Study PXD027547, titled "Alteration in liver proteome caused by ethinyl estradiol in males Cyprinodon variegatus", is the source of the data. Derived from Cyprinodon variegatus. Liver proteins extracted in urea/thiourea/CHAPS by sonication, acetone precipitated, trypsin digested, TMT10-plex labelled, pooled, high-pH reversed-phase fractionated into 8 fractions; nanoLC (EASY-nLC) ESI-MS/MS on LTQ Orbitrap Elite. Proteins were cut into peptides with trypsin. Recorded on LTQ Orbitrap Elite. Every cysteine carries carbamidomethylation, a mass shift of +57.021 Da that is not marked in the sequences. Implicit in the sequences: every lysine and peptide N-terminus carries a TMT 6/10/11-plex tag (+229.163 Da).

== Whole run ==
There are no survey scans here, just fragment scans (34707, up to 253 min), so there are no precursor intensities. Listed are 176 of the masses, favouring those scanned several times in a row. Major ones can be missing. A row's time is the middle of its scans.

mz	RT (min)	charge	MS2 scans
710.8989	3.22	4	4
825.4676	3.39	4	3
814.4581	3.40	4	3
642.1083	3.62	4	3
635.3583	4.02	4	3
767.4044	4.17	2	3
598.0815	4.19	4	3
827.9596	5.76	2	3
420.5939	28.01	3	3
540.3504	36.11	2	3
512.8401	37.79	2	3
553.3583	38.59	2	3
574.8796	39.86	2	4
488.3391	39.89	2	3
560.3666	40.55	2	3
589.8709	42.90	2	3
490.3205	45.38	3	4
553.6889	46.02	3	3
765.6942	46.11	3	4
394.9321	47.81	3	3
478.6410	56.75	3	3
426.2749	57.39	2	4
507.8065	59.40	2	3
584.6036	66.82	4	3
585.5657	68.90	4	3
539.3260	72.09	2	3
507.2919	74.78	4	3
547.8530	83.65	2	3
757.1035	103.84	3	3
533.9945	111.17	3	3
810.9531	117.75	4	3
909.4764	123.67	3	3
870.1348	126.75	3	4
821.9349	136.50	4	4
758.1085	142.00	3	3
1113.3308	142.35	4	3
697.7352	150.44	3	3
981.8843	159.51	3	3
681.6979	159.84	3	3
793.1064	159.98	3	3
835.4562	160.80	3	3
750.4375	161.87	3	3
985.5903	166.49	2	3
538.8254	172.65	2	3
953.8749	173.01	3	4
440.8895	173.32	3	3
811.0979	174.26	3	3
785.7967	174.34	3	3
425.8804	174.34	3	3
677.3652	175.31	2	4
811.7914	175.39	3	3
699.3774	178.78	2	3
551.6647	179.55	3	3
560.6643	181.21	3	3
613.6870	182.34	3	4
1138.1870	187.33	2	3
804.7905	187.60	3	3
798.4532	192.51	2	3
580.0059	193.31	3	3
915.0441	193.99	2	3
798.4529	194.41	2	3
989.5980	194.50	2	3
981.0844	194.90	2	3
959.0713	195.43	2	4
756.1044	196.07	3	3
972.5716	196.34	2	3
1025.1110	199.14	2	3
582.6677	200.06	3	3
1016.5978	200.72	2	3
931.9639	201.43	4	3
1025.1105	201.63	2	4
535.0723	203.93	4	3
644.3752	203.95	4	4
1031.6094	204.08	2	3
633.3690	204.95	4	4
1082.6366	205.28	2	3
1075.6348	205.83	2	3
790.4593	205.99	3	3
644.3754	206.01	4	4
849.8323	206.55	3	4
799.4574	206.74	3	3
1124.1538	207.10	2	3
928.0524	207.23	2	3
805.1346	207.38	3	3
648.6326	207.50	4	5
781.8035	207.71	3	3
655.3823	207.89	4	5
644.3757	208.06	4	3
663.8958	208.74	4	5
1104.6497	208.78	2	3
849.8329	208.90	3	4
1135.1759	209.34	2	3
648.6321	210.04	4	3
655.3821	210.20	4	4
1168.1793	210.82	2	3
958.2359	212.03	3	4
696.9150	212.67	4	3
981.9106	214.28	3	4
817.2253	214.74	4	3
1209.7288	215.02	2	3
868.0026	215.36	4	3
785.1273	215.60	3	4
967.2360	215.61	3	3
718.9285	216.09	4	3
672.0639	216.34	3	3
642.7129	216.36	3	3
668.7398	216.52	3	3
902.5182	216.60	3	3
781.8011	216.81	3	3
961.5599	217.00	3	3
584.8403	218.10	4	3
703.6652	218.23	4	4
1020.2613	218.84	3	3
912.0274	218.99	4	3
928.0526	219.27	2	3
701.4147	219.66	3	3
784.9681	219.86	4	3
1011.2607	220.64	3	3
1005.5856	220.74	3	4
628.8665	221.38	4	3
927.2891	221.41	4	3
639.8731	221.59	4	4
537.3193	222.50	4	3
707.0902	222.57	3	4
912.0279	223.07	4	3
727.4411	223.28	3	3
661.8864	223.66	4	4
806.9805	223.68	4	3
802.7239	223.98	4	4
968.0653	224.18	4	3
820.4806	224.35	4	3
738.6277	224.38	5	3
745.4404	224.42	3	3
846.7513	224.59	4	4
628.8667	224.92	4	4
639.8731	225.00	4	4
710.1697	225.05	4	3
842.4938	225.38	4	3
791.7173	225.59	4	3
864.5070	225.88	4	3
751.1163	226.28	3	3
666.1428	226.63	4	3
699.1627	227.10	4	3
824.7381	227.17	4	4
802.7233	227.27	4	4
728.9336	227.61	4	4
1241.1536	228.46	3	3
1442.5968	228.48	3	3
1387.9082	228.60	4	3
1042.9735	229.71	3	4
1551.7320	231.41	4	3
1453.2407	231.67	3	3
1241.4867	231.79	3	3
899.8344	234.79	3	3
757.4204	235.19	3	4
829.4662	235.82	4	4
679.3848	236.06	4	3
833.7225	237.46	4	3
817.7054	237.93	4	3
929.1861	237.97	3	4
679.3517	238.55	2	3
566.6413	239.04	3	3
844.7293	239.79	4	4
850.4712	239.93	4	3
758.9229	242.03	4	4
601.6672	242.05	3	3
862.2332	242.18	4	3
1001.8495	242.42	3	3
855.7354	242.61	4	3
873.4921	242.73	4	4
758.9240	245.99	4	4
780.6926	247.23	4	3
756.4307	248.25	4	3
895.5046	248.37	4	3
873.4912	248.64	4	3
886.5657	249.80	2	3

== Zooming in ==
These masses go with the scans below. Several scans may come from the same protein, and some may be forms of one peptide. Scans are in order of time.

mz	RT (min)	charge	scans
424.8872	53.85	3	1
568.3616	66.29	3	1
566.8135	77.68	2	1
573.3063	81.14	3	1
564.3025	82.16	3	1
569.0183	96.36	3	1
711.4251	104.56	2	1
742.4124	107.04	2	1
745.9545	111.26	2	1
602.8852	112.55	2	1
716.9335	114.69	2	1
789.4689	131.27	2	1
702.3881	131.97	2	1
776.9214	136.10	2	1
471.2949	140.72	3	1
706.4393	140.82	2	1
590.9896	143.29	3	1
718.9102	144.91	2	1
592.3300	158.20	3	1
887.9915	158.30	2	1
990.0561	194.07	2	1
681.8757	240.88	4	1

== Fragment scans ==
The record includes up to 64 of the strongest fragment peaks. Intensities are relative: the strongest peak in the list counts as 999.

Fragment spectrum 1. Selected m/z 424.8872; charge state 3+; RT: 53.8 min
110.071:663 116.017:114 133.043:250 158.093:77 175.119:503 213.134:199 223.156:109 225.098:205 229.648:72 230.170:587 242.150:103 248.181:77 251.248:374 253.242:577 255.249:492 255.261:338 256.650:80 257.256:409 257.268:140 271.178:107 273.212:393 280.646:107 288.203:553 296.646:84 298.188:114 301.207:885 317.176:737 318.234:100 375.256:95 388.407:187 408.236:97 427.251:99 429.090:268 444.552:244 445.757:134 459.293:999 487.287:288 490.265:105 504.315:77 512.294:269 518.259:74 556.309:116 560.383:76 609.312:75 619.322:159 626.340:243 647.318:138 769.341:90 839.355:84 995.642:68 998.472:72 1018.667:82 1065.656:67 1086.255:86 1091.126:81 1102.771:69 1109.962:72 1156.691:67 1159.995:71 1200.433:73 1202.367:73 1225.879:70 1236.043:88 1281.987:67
Peak assignments:
mz,ion
175.119,y1 +R
288.203,y2 +L
213.134,y3^2 +H
512.294,y4 +S
256.650,y4^2
626.340,y5 +N
301.207,b1 +A
487.287,b2 +W
647.318,b3 +C
158.093,y1-NH3
271.178,y2-NH3
408.236,y3-NH3
609.312,y5-NH3
769.341,y6-NH3
273.212,a1
459.293,a2
619.322,a3
225.098,int(SH)
110.071,Imm-H
133.043,Imm-C(cam)
230.170,intact tag
Call: AWCNSHLR
ID confidence: almost certain, 99%

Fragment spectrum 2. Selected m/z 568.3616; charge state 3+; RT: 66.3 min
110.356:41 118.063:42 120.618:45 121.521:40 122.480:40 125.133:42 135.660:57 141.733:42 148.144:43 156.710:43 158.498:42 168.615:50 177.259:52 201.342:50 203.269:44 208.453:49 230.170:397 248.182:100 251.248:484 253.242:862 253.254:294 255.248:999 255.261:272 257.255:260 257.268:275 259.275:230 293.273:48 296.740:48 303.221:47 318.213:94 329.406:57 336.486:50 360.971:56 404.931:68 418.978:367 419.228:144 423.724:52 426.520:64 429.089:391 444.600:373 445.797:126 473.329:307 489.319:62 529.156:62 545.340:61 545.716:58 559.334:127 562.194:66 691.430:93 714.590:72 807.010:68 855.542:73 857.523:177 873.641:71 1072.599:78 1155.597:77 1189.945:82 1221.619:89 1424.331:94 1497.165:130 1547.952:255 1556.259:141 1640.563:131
Peak assignments:
mz,ion
473.329,y2 +PK
857.523,y6
559.334,b7^2
303.221,a1
230.170,intact tag
Call: TSAKPSSIPK
ID confidence: less likely, 35%
Next best: none of these - more likely than not, 65%

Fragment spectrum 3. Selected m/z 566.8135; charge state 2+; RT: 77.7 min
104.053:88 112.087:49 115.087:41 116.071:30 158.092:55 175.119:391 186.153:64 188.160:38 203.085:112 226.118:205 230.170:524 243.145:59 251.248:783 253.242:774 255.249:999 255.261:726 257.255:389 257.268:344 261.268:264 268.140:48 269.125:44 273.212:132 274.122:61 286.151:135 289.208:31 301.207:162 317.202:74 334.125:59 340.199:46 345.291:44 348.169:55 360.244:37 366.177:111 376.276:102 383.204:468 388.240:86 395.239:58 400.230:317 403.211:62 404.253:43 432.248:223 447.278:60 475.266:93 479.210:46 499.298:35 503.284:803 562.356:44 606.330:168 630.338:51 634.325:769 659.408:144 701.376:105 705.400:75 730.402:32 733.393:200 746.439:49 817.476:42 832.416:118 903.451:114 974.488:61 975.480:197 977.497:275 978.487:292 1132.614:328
Peak assignments:
mz,ion
175.119,y1 +R
400.230,y3 +PQ
499.298,y4 +V
630.338,y5 +M
701.376,y6 +A
832.416,y7 +M
301.207,b1 +A
432.248,b2 +M
503.284,b3 +A
634.325,b4 +M
733.393,b5 +V
158.092,y1-NH3
286.151,y2-NH3
383.204,y3-NH3
273.212,a1
404.253,a2
606.330,a4
705.400,a5
1132.614,precursor
334.125,int(MAM)
104.053,Imm-M
112.087,Imm-R-NH3
230.170,intact tag
Call: AMAMVPQR
ID confidence: almost certain, 99%

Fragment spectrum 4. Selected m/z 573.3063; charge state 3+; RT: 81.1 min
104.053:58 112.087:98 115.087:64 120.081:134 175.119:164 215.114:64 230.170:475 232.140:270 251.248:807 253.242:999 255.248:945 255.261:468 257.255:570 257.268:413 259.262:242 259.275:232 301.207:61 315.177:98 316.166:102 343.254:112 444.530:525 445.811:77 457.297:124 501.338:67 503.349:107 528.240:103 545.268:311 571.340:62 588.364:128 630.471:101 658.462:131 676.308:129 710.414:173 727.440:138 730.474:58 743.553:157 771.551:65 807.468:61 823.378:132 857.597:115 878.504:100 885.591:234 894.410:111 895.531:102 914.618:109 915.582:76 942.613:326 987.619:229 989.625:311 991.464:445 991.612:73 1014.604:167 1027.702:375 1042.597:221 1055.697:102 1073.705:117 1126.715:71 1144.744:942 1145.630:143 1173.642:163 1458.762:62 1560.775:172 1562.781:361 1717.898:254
Peak assignments:
mz,ion
175.119,y1 +R
232.140,y2 +G
545.268,y5 +PSE
676.308,y6 +M
823.378,y7 +F
894.410,y8 +A
991.464,y9 +P
343.254,b1 +L
457.297,b2 +N
571.340,b3 +N
727.440,b4 +R
895.531,b6 +PA
1042.597,b7 +F
1173.642,b8 +M
215.114,y2-NH3
528.240,y5-NH3
710.414,b4-NH3
807.468,b5-NH3
878.504,b6-NH3
1014.604,a7
1717.898,precursor
316.166,int(PAF)
104.053,Imm-M
112.087,Imm-R-NH3
120.081,Imm-F
230.170,intact tag
Call: LNNRPAFMPSEGR
ID confidence: almost certain, 99%

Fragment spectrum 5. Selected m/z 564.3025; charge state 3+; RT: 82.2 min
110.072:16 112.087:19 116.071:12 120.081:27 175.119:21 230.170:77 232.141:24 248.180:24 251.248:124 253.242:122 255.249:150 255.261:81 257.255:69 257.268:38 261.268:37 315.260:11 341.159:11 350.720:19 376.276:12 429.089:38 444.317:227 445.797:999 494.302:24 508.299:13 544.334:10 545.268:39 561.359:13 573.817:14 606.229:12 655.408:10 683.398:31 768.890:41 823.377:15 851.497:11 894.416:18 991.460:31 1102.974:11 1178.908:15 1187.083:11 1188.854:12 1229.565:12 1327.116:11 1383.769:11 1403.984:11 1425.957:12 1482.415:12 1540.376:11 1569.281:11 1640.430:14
Peak assignments:
mz,ion
175.119,y1 +R
232.141,y2 +G
545.268,y5 +PSE
823.377,y7 +FM
894.416,y8 +A
991.460,y9 +P
544.334,b3 +LSN
350.720,b4^2 +R
508.299,b7^2 +PAF
573.817,b8^2 +M
683.398,b4-NH3
851.497,b6-NH3
315.260,a1
112.087,Imm-R-NH3
120.081,Imm-F
230.170,intact tag
Call: LSNRPAFMPSEGR
ID confidence: highly likely, 90%

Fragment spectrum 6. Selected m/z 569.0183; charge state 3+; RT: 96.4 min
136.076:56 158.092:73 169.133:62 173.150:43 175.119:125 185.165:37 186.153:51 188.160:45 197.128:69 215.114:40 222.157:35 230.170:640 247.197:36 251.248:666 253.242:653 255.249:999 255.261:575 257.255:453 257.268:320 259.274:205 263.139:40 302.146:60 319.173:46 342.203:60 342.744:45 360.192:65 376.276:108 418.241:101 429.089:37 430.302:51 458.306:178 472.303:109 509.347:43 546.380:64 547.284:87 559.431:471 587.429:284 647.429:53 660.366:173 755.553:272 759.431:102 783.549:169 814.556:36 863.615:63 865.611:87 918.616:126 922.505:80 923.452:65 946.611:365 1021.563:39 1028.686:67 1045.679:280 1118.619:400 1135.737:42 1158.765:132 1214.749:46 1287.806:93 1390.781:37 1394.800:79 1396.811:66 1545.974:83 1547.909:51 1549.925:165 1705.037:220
Peak assignments:
mz,ion
175.119,y1 +R
319.173,y3 +SG
418.241,y4 +V
547.284,y5 +E
660.366,y6 +L
759.431,y7 +V
922.505,y8 +Y
1021.563,y9 +V
1118.619,y10 +P
587.429,b1 +K
342.744,b2^2 +P
783.549,b3 +V
946.611,b4 +Y
1045.679,b5 +V
1158.765,b6 +L
1287.806,b7 +E
158.092,y1-NH3
215.114,y2-NH3
302.146,y3-NH3
559.431,a1
755.553,a3
918.616,a4
1705.037,precursor
342.203,int(VLE)
360.192,int(PVY)
136.076,Imm-Y
230.170,intact tag
Call: KPVYVLEVSGR
ID confidence: almost certain, 99%
Likely also present: KINELTGIK, 3+, precursor 568.37. Ions: y1 376.276, y3 546.380, y4 647.429, b3 814.556, b7 1214.749

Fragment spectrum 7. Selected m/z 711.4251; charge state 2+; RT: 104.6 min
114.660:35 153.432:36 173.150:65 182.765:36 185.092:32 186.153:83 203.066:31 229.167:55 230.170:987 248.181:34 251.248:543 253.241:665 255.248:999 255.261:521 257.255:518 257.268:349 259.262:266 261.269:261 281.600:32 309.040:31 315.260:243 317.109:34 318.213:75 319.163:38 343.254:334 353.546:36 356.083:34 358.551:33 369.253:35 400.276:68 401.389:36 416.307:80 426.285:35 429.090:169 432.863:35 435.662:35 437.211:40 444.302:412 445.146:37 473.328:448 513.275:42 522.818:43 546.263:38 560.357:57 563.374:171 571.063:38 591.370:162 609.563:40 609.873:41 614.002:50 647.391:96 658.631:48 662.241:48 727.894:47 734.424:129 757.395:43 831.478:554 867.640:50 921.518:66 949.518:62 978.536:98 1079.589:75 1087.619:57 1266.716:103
Peak assignments:
mz,ion
473.328,y2 +PK
560.357,y3 +S
647.391,y4 +S
734.424,y5 +S
831.478,y6 +P
978.536,y7 +F
1079.589,y8 +T
343.254,b1 +L
444.302,b2 +T
591.370,b3 +F
949.518,b7
315.260,a1
416.307,a2
563.374,a3
921.518,a7
230.170,intact tag
Call: LTFPSSSPK
ID confidence: almost certain, 99%

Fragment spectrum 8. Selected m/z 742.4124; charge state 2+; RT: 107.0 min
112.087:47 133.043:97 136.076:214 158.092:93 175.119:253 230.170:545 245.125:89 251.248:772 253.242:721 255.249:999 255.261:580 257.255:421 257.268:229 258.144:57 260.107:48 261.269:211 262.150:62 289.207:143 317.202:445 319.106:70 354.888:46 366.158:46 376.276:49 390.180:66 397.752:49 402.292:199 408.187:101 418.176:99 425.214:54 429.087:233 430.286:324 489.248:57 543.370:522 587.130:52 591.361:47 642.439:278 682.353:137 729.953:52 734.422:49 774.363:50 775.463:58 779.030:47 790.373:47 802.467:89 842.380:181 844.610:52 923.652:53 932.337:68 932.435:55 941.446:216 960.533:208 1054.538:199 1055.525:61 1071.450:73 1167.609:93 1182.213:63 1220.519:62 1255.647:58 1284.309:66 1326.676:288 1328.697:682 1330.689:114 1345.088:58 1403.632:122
Peak assignments:
mz,ion
175.119,y1 +R
262.150,y2 +S
425.214,y3 +Y
682.353,y6 +TGV
842.380,y7 +C
941.446,y8 +V
1054.538,y9 +L
1167.609,y10 +I
317.202,b1 +S
430.286,b2 +I
543.370,b3 +L
642.439,b4 +V
802.467,b5 +C
960.533,b7 +TG
158.092,y1-NH3
245.125,y2-NH3
408.187,y3-NH3
289.207,a1
402.292,a2
258.144,int(TGV)
319.106,int(CTG)
418.176,int(VCTG)
112.087,Imm-R-NH3
133.043,Imm-C(cam)
136.076,Imm-Y
230.170,intact tag
Call: SILVCTGVYSR
ID confidence: almost certain, 99%

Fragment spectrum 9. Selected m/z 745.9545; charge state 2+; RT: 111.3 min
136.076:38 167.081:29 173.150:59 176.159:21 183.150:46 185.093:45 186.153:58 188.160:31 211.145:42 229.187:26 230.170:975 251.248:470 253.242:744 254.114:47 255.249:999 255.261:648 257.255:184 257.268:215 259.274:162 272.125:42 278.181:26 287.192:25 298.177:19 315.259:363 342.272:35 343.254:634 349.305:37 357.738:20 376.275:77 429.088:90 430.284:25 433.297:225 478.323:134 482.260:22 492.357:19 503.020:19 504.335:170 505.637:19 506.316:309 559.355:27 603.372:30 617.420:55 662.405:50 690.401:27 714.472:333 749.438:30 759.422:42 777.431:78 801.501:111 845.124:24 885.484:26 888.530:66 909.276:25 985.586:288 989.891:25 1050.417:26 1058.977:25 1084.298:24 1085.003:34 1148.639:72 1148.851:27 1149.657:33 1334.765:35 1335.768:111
Peak assignments:
mz,ion
376.275,y1 +K
433.297,y2 +G
504.335,y3 +A
617.420,y4 +L
714.472,y5 +P
357.738,y5^2
801.501,y6 +S
888.530,y7 +S
985.586,y8 +P
1148.639,y9 +Y
343.254,b1 +L
506.316,b2 +Y
603.372,b3 +P
690.401,b4 +S
777.431,b5 +S
759.422,b5-H2O
315.259,a1
478.323,a2
662.405,a4
749.438,a5
254.114,int(PSS-H2O)
272.125,int(PSS)
298.177,int(SPL)
482.260,int(PSSPL)
136.076,Imm-Y
230.170,intact tag
Call: LYPSSPLAGK
ID confidence: almost certain, 99%

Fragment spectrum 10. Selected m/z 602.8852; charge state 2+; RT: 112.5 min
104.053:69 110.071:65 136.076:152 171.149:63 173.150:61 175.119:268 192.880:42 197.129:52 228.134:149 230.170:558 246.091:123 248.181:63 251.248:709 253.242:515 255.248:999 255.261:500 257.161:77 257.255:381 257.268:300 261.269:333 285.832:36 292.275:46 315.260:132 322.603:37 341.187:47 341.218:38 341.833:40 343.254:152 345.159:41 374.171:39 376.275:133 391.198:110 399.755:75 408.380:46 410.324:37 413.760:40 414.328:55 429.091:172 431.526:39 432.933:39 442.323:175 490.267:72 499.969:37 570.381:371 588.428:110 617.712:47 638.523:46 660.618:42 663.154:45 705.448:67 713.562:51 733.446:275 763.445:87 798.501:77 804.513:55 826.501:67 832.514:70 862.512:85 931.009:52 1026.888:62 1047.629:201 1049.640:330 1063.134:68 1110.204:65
Peak assignments:
mz,ion
175.119,y1 +R
763.445,y6
862.512,y7 +V
343.254,b1 +L
442.323,b2 +V
570.381,b3 +Q
733.446,b4 +Y
832.514,b5 +V
257.161,y2-NH3
315.260,a1
414.328,a2
705.448,a4
804.513,a5
391.198,int(VQY)
490.267,int(VQYV)
136.076,Imm-Y
230.170,intact tag
Call: LVQYVVVR
ID confidence: more likely than not, 75%
Next best: none of these - less likely, 25%

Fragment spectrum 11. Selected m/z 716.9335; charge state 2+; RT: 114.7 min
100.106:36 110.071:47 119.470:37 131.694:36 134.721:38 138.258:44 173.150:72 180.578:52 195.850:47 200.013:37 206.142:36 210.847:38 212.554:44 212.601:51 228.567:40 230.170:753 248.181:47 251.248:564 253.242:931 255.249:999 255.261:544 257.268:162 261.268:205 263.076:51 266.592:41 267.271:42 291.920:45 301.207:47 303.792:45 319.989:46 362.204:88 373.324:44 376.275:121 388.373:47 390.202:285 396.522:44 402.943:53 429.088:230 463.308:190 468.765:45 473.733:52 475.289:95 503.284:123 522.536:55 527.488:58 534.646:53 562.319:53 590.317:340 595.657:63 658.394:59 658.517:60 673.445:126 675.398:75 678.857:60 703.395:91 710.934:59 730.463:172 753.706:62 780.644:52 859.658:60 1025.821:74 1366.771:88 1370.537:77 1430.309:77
Peak assignments:
mz,ion
376.275,y1 +K
463.308,y2 +S
673.445,y4 +PI
730.463,y5 +G
390.202,b1 +C
503.284,b2 +I
590.317,b3 +S
703.395,b4 +I
362.204,a1
475.289,a2
562.319,a3
230.170,intact tag
Call: CISIGPISK
ID confidence: almost certain, 99%

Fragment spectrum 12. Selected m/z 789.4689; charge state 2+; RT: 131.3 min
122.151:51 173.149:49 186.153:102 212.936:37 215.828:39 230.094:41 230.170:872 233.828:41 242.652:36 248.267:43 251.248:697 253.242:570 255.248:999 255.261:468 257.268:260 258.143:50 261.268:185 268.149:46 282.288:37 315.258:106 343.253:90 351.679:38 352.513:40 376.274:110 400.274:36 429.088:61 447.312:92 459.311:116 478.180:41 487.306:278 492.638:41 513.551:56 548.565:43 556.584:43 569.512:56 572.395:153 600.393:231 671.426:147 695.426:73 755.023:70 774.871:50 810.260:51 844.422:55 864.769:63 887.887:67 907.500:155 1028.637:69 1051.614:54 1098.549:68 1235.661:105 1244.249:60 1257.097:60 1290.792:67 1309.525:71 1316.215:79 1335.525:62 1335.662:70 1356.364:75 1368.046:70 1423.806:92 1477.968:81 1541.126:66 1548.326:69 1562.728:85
Peak assignments:
mz,ion
376.274,y1 +K
447.312,y2 +A
695.426,y4 +FT
907.500,y6 +PD
343.253,b1 +I
400.274,b2 +G
487.306,b3 +S
600.393,b4 +L
671.426,b5 +A
315.258,a1
459.311,a3
572.395,a4
230.170,intact tag
Call: IGSLAPDFTAK
ID confidence: almost certain, 99%

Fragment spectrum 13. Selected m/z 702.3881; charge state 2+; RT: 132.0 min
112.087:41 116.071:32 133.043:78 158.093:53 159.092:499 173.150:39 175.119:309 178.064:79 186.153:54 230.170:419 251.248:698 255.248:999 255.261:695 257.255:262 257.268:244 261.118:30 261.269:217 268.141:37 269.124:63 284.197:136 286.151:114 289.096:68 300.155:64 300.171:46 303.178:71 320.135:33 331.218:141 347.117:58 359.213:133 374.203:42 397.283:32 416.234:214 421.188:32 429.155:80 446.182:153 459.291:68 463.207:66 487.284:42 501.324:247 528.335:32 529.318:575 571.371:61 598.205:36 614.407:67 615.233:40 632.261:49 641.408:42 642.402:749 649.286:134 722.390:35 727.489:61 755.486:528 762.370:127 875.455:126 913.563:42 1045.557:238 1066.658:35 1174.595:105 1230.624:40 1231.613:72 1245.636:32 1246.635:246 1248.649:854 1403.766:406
Peak assignments:
mz,ion
175.119,y1 +R
303.178,y2 +Q
463.207,y3 +C
649.286,y4 +W
762.370,y5 +L
875.455,y6 +L
1045.557,y8 +GL
359.213,b1 +E
416.234,b2 +G
529.318,b3 +L
642.402,b4 +L
755.486,b5 +L
158.093,y1-NH3
286.151,y2-NH3
446.182,y3-NH3
632.261,y4-NH3
331.218,a1
501.324,a3
614.407,a4
727.489,a5
1403.766,precursor
284.197,int(GLL)
397.283,int(GLLL)
112.087,Imm-R-NH3
133.043,Imm-C(cam)
159.092,Imm-W
230.170,intact tag
Call: EGLLLWCQR
ID confidence: almost certain, 99%

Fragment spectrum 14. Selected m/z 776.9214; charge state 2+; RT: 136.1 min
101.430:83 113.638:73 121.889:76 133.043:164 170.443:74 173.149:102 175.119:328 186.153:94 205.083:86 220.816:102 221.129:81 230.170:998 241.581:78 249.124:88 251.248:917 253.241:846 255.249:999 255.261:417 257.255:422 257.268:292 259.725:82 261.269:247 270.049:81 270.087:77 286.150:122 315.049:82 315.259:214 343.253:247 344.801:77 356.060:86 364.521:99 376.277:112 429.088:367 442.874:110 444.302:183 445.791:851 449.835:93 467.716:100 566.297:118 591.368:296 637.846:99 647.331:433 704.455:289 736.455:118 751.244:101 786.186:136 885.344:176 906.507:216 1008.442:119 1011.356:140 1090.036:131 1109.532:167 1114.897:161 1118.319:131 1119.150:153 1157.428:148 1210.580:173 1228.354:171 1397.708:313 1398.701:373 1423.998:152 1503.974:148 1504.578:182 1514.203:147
Peak assignments:
mz,ion
175.119,y1 +R
647.331,y5
1109.532,y9
1210.580,y10 +T
343.253,b1 +L
444.302,b2 +T
591.368,b3 +F
704.455,b4 +L
906.507,b6 +SD
286.150,y2-NH3
315.259,a1
133.043,Imm-C(cam)
230.170,intact tag
Call: LTFLSDCIAQR
ID confidence: highly likely, 85%
Next best: none of these - less likely, 15%

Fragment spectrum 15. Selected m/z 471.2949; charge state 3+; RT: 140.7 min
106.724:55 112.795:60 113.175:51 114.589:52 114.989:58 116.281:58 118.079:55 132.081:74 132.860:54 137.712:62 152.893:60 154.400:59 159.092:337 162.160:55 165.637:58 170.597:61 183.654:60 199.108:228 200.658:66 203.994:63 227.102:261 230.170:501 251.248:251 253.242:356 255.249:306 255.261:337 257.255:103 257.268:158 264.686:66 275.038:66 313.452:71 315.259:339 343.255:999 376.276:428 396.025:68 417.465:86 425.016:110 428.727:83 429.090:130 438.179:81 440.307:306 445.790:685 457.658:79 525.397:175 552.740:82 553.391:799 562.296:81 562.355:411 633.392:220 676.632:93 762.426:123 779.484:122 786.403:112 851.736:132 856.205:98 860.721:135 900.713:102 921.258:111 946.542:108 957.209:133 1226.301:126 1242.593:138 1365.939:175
Peak assignments:
mz,ion
376.276,y1 +K
562.355,y2 +W
633.392,y3 +A
343.255,b1 +I
440.307,b2 +P
553.391,b3 +L
779.484,b5 +PE
315.259,a1
525.397,a3
159.092,Imm-W
230.170,intact tag
Call: IPLPEAWK
ID confidence: almost certain, 99%

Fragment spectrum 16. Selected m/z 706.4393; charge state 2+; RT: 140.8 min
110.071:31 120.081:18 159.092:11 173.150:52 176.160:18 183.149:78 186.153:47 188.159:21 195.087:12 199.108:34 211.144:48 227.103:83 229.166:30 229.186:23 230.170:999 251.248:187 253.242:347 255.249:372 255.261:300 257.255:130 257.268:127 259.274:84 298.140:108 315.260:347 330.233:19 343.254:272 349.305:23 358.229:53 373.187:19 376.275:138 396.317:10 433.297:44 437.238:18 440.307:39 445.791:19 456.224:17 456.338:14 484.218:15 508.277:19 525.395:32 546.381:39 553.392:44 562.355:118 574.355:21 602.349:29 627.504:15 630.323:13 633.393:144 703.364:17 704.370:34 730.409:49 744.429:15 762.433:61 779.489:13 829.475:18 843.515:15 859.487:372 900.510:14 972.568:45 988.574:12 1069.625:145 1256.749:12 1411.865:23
The same neutral mass as scan 15, at another charge and at about the same time. Shared peaks include that scan's b1, b2, b3, b5, y1, y2 and y3.
Peak assignments:
mz,ion
376.275,y1 +K
562.355,y2 +W
633.393,y3 +A
762.433,y4 +E
859.487,y5 +P
972.568,y6 +L
1069.625,y7 +P
343.254,b1 +I
440.307,b2 +P
553.392,b3 +L
779.489,b5 +PE
744.429,y4-H2O
315.260,a1
525.395,a3
1411.865,precursor
298.140,int(PEA)
437.238,int(PLPE)
484.218,int(PEAW)
508.277,int(PLPEA)
159.092,Imm-W
230.170,intact tag
Call: IPLPEAWK
ID confidence: almost certain, 99%

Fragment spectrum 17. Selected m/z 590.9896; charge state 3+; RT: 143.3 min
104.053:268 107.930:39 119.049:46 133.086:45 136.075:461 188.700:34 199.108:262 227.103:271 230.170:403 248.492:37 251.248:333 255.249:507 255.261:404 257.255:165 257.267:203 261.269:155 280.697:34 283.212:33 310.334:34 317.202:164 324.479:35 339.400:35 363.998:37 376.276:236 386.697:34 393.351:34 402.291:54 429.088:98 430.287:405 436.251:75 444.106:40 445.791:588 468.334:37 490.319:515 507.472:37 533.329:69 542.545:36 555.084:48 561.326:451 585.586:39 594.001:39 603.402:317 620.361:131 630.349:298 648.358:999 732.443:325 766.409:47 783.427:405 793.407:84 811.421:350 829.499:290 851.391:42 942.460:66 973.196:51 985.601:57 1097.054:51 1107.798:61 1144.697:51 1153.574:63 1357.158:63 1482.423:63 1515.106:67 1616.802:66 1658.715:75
Peak assignments:
mz,ion
376.276,y1 +K
490.319,y2 +N
603.402,y3 +I
732.443,y4 +E
829.499,y5 +P
317.202,b1 +S
430.287,b2 +I
561.326,b3 +M
648.358,b4 +S
811.421,b5 +Y
942.460,b6 +M
630.349,b4-H2O
793.407,b5-H2O
402.291,a2
533.329,a3
620.361,a4
783.427,a5
199.108,int(PE-CO)
227.103,int(PE)
104.053,Imm-M
136.075,Imm-Y
230.170,intact tag
Call: SIMSYMPEINK
ID confidence: almost certain, 99%

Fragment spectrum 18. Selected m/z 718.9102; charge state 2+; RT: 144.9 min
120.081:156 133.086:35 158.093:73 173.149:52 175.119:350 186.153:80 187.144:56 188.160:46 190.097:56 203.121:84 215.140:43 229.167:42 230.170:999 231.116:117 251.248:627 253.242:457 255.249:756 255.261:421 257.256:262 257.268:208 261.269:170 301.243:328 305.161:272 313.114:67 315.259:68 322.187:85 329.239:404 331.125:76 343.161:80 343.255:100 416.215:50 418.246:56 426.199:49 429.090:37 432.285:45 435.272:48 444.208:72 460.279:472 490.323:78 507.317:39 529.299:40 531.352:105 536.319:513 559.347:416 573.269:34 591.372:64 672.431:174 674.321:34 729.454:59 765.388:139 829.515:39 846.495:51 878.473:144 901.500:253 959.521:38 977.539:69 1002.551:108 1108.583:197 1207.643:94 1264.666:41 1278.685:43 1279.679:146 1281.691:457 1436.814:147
Peak assignments:
mz,ion
175.119,y1 +R
322.187,y2 +F
435.272,y3 +L
536.319,y4 +T
765.388,y7 +GGD
878.473,y8 +I
977.539,y9 +V
1108.583,y10 +M
329.239,b1 +V
460.279,b2 +M
559.347,b3 +V
672.431,b4 +I
729.454,b5 +G
901.500,b7 +GD
1002.551,b8 +T
158.093,y1-NH3
305.161,y2-NH3
418.246,y3-NH3
301.243,a1
432.285,a2
531.352,a3
1436.814,precursor
187.144,int(TL-CO)
203.121,int(MV-CO)
215.140,int(TL)
231.116,int(MV)
331.125,int(GGDT)
343.161,int(IGGD)
120.081,Imm-F
230.170,intact tag
Call: VMVIGGDTLFR
ID confidence: almost certain, 99%

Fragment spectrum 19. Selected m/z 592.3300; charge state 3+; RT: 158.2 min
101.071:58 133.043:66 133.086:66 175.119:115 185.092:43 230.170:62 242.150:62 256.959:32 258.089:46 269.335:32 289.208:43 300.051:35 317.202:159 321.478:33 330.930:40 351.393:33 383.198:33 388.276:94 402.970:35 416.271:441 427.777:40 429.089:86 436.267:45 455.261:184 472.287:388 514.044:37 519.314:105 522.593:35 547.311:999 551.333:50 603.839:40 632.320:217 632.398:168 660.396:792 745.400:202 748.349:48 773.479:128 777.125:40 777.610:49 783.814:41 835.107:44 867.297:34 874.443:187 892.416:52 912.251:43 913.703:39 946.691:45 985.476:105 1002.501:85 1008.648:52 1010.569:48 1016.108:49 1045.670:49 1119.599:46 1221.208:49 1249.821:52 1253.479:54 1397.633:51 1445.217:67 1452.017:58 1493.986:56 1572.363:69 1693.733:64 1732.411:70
Peak assignments:
mz,ion
175.119,y1 +R
472.287,y4 +PSL
632.320,y5 +C
745.400,y6 +L
874.443,y7 +E
1002.501,y8 +Q
317.202,b1 +S
416.271,b2 +V
547.311,b3 +M
660.396,b4 +L
773.479,b5 +L
455.261,y4-NH3
985.476,y8-NH3
289.208,a1
388.276,a2
519.314,a3
632.398,a4
185.092,int(PS)
242.150,int(LQ)
258.089,int(CP)
101.071,Imm-Q
133.043,Imm-C(cam)
230.170,intact tag
Call: SVMLLQELCPSLR
ID confidence: almost certain, 99%

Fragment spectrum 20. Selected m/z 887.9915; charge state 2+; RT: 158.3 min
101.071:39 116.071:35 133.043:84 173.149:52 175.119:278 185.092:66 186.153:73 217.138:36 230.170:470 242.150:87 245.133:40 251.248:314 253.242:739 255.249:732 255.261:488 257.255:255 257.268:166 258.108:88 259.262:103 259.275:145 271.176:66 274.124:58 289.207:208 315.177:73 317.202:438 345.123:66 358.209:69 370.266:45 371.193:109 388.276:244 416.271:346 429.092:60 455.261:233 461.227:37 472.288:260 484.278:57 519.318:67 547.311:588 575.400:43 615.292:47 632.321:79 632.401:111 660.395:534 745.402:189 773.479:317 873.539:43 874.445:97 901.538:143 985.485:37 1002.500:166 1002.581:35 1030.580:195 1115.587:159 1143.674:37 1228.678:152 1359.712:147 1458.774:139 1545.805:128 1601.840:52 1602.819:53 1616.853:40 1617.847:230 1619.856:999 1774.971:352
Same neutral mass as scan 19, at another charge and at about the same time. The peaks in common include scan 19's b4, b5, y1, y4, y5, y6, y7 and y8.
Peak assignments:
mz,ion
175.119,y1 +R
472.288,y4 +PSL
632.321,y5 +C
745.402,y6 +L
874.445,y7 +E
1002.500,y8 +Q
1115.587,y9 +L
1228.678,y10 +L
1359.712,y11 +M
1458.774,y12 +V
317.202,b1 +S
416.271,b2 +V
547.311,b3 +M
660.395,b4 +L
773.479,b5 +L
901.538,b6 +Q
1030.580,b7 +E
1143.674,b8 +L
271.176,y2-NH3
358.209,y3-NH3
455.261,y4-NH3
615.292,y5-NH3
985.485,y8-NH3
289.207,a1
388.276,a2
519.318,a3
632.401,a4
873.539,a6
1002.581,a7
1774.971,precursor
185.092,int(PS)
217.138,int(ML-CO)
242.150,int(LQ)
245.133,int(ML)
258.108,int(QE)
274.124,int(LC)
345.123,int(CPS)
371.193,int(LQE)
484.278,int(LLQE)
101.071,Imm-Q
133.043,Imm-C(cam)
230.170,intact tag
Call: SVMLLQELCPSLR
ID confidence: almost certain, 99%

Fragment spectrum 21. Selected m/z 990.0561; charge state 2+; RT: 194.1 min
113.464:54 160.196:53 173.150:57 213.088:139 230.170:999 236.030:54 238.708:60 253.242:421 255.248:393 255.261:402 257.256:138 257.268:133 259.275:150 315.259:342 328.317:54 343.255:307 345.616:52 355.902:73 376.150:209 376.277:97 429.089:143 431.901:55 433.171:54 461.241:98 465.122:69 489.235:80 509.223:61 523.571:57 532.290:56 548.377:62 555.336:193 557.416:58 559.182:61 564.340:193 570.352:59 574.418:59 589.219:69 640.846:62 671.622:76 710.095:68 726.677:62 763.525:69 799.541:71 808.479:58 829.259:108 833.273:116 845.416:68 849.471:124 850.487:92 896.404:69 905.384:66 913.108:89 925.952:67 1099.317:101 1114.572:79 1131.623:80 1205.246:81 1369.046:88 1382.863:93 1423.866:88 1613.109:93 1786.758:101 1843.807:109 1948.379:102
Peak assignments:
mz,ion
376.277,y1 +K
564.340,y3 +GM
849.471,y6 +GLD
343.255,b1 +I
555.336,b3 +PD
315.259,a1
230.170,intact tag
Call: IPDYLWLGLDGMK
ID confidence: about even, 45%
Next best: none of these - about even, 55%

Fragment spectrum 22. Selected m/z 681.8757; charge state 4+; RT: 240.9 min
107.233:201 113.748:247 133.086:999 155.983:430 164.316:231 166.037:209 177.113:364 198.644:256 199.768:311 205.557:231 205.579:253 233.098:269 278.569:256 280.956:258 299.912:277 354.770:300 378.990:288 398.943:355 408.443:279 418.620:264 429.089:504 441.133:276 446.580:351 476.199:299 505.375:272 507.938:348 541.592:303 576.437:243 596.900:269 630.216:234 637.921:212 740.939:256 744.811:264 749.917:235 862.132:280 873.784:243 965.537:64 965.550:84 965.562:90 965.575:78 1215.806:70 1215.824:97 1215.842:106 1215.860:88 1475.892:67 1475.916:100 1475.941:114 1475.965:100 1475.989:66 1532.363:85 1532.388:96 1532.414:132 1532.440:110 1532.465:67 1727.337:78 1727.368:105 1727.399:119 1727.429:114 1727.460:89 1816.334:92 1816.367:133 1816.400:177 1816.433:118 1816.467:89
Peak assignments: nothing assigned
Call: no confident match

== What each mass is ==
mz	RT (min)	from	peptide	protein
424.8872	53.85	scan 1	AWCNSHLR	Actinin alpha 4 (A0A3Q2DD20)
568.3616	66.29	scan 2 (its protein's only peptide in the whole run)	TSAKPSSIPK (only a guess)	Cordon-bleu WH2 repeat protein (A0A3Q2DIW2), if the peptide is right (rests on one peptide)
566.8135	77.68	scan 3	AMAMVPQR	Actinin alpha 4 (A0A3Q2DD20)
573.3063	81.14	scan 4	LNNRPAFMPSEGR	Actinin alpha 4 (A0A3Q2DD20)
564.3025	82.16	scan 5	LSNRPAFMPSEGR	a variant or close relative of Actinin alpha 4 (A0A3Q2DD20)
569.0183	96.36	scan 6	KPVYVLEVSGR	Zgc:136439 (A0A3Q2E7J9)
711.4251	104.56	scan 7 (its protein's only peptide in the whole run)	LTFPSSSPK	NOC2-like nucleolar associated transcriptional repressor (A0A3Q2CJ97) (rests on one peptide)
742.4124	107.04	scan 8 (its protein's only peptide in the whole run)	SILVCTGVYSR	Haloacid dehalogenase-like hydrolase domain-containing 5 (A0A3Q2CB50) (rests on one peptide)
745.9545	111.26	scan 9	LYPSSPLAGK	Terpene cyclase/mutase family member (A0A3Q2GRI9)
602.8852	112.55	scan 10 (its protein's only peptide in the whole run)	LVQYVVVR (uncertain)	peptidyl-tRNA hydrolase (A0A3Q2FYY8), if the peptide is right (rests on one peptide)
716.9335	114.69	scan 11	CISIGPISK	Terpene cyclase/mutase family member (A0A3Q2GRI9)
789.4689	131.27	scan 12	IGSLAPDFTAK	Peroxiredoxin-1 (A0A3Q2E4Z2)
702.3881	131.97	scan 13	EGLLLWCQR	Actinin alpha 4 (A0A3Q2DD20)
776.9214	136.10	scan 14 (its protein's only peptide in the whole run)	LTFLSDCIAQR	Glutamine--tRNA ligase (A0A3Q2GI66) (rests on one peptide)
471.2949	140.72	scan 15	IPLPEAWK	Terpene cyclase/mutase family member (A0A3Q2GRI9)
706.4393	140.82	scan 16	IPLPEAWK	Terpene cyclase/mutase family member (A0A3Q2GRI9)
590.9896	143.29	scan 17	SIMSYMPEINK	Actinin alpha 4 (A0A3Q2DD20)
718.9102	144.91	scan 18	VMVIGGDTLFR	Zgc:136439 (A0A3Q2E7J9)
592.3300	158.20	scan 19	SVMLLQELCPSLR	Terpene cyclase/mutase family member (A0A3Q2GRI9)
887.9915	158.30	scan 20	SVMLLQELCPSLR	Terpene cyclase/mutase family member (A0A3Q2GRI9)
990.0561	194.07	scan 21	IPDYLWLGLDGMK (only a guess)	Terpene cyclase/mutase family member (A0A3Q2GRI9), if the peptide is right
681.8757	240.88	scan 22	unlabelled	-

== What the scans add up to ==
- Scans 1, 3, 4, 5, 13 and 17: 6 peptides of Actinin alpha 4 (A0A3Q2DD20) or of its close relatives.
- Scans 6 and 18: 2 peptides of Zgc:136439 (A0A3Q2E7J9). These scans cover residues 116-126 and 236-246 of its 274 residues.
- Scans 9, 11, 15, 16, 19 and 20: 4 peptides of Terpene cyclase/mutase family member (A0A3Q2GRI9). These scans cover residues 118-125, 333-341, 464-476 and 721-730 of its 733 residues. Scan 21 may belong here too.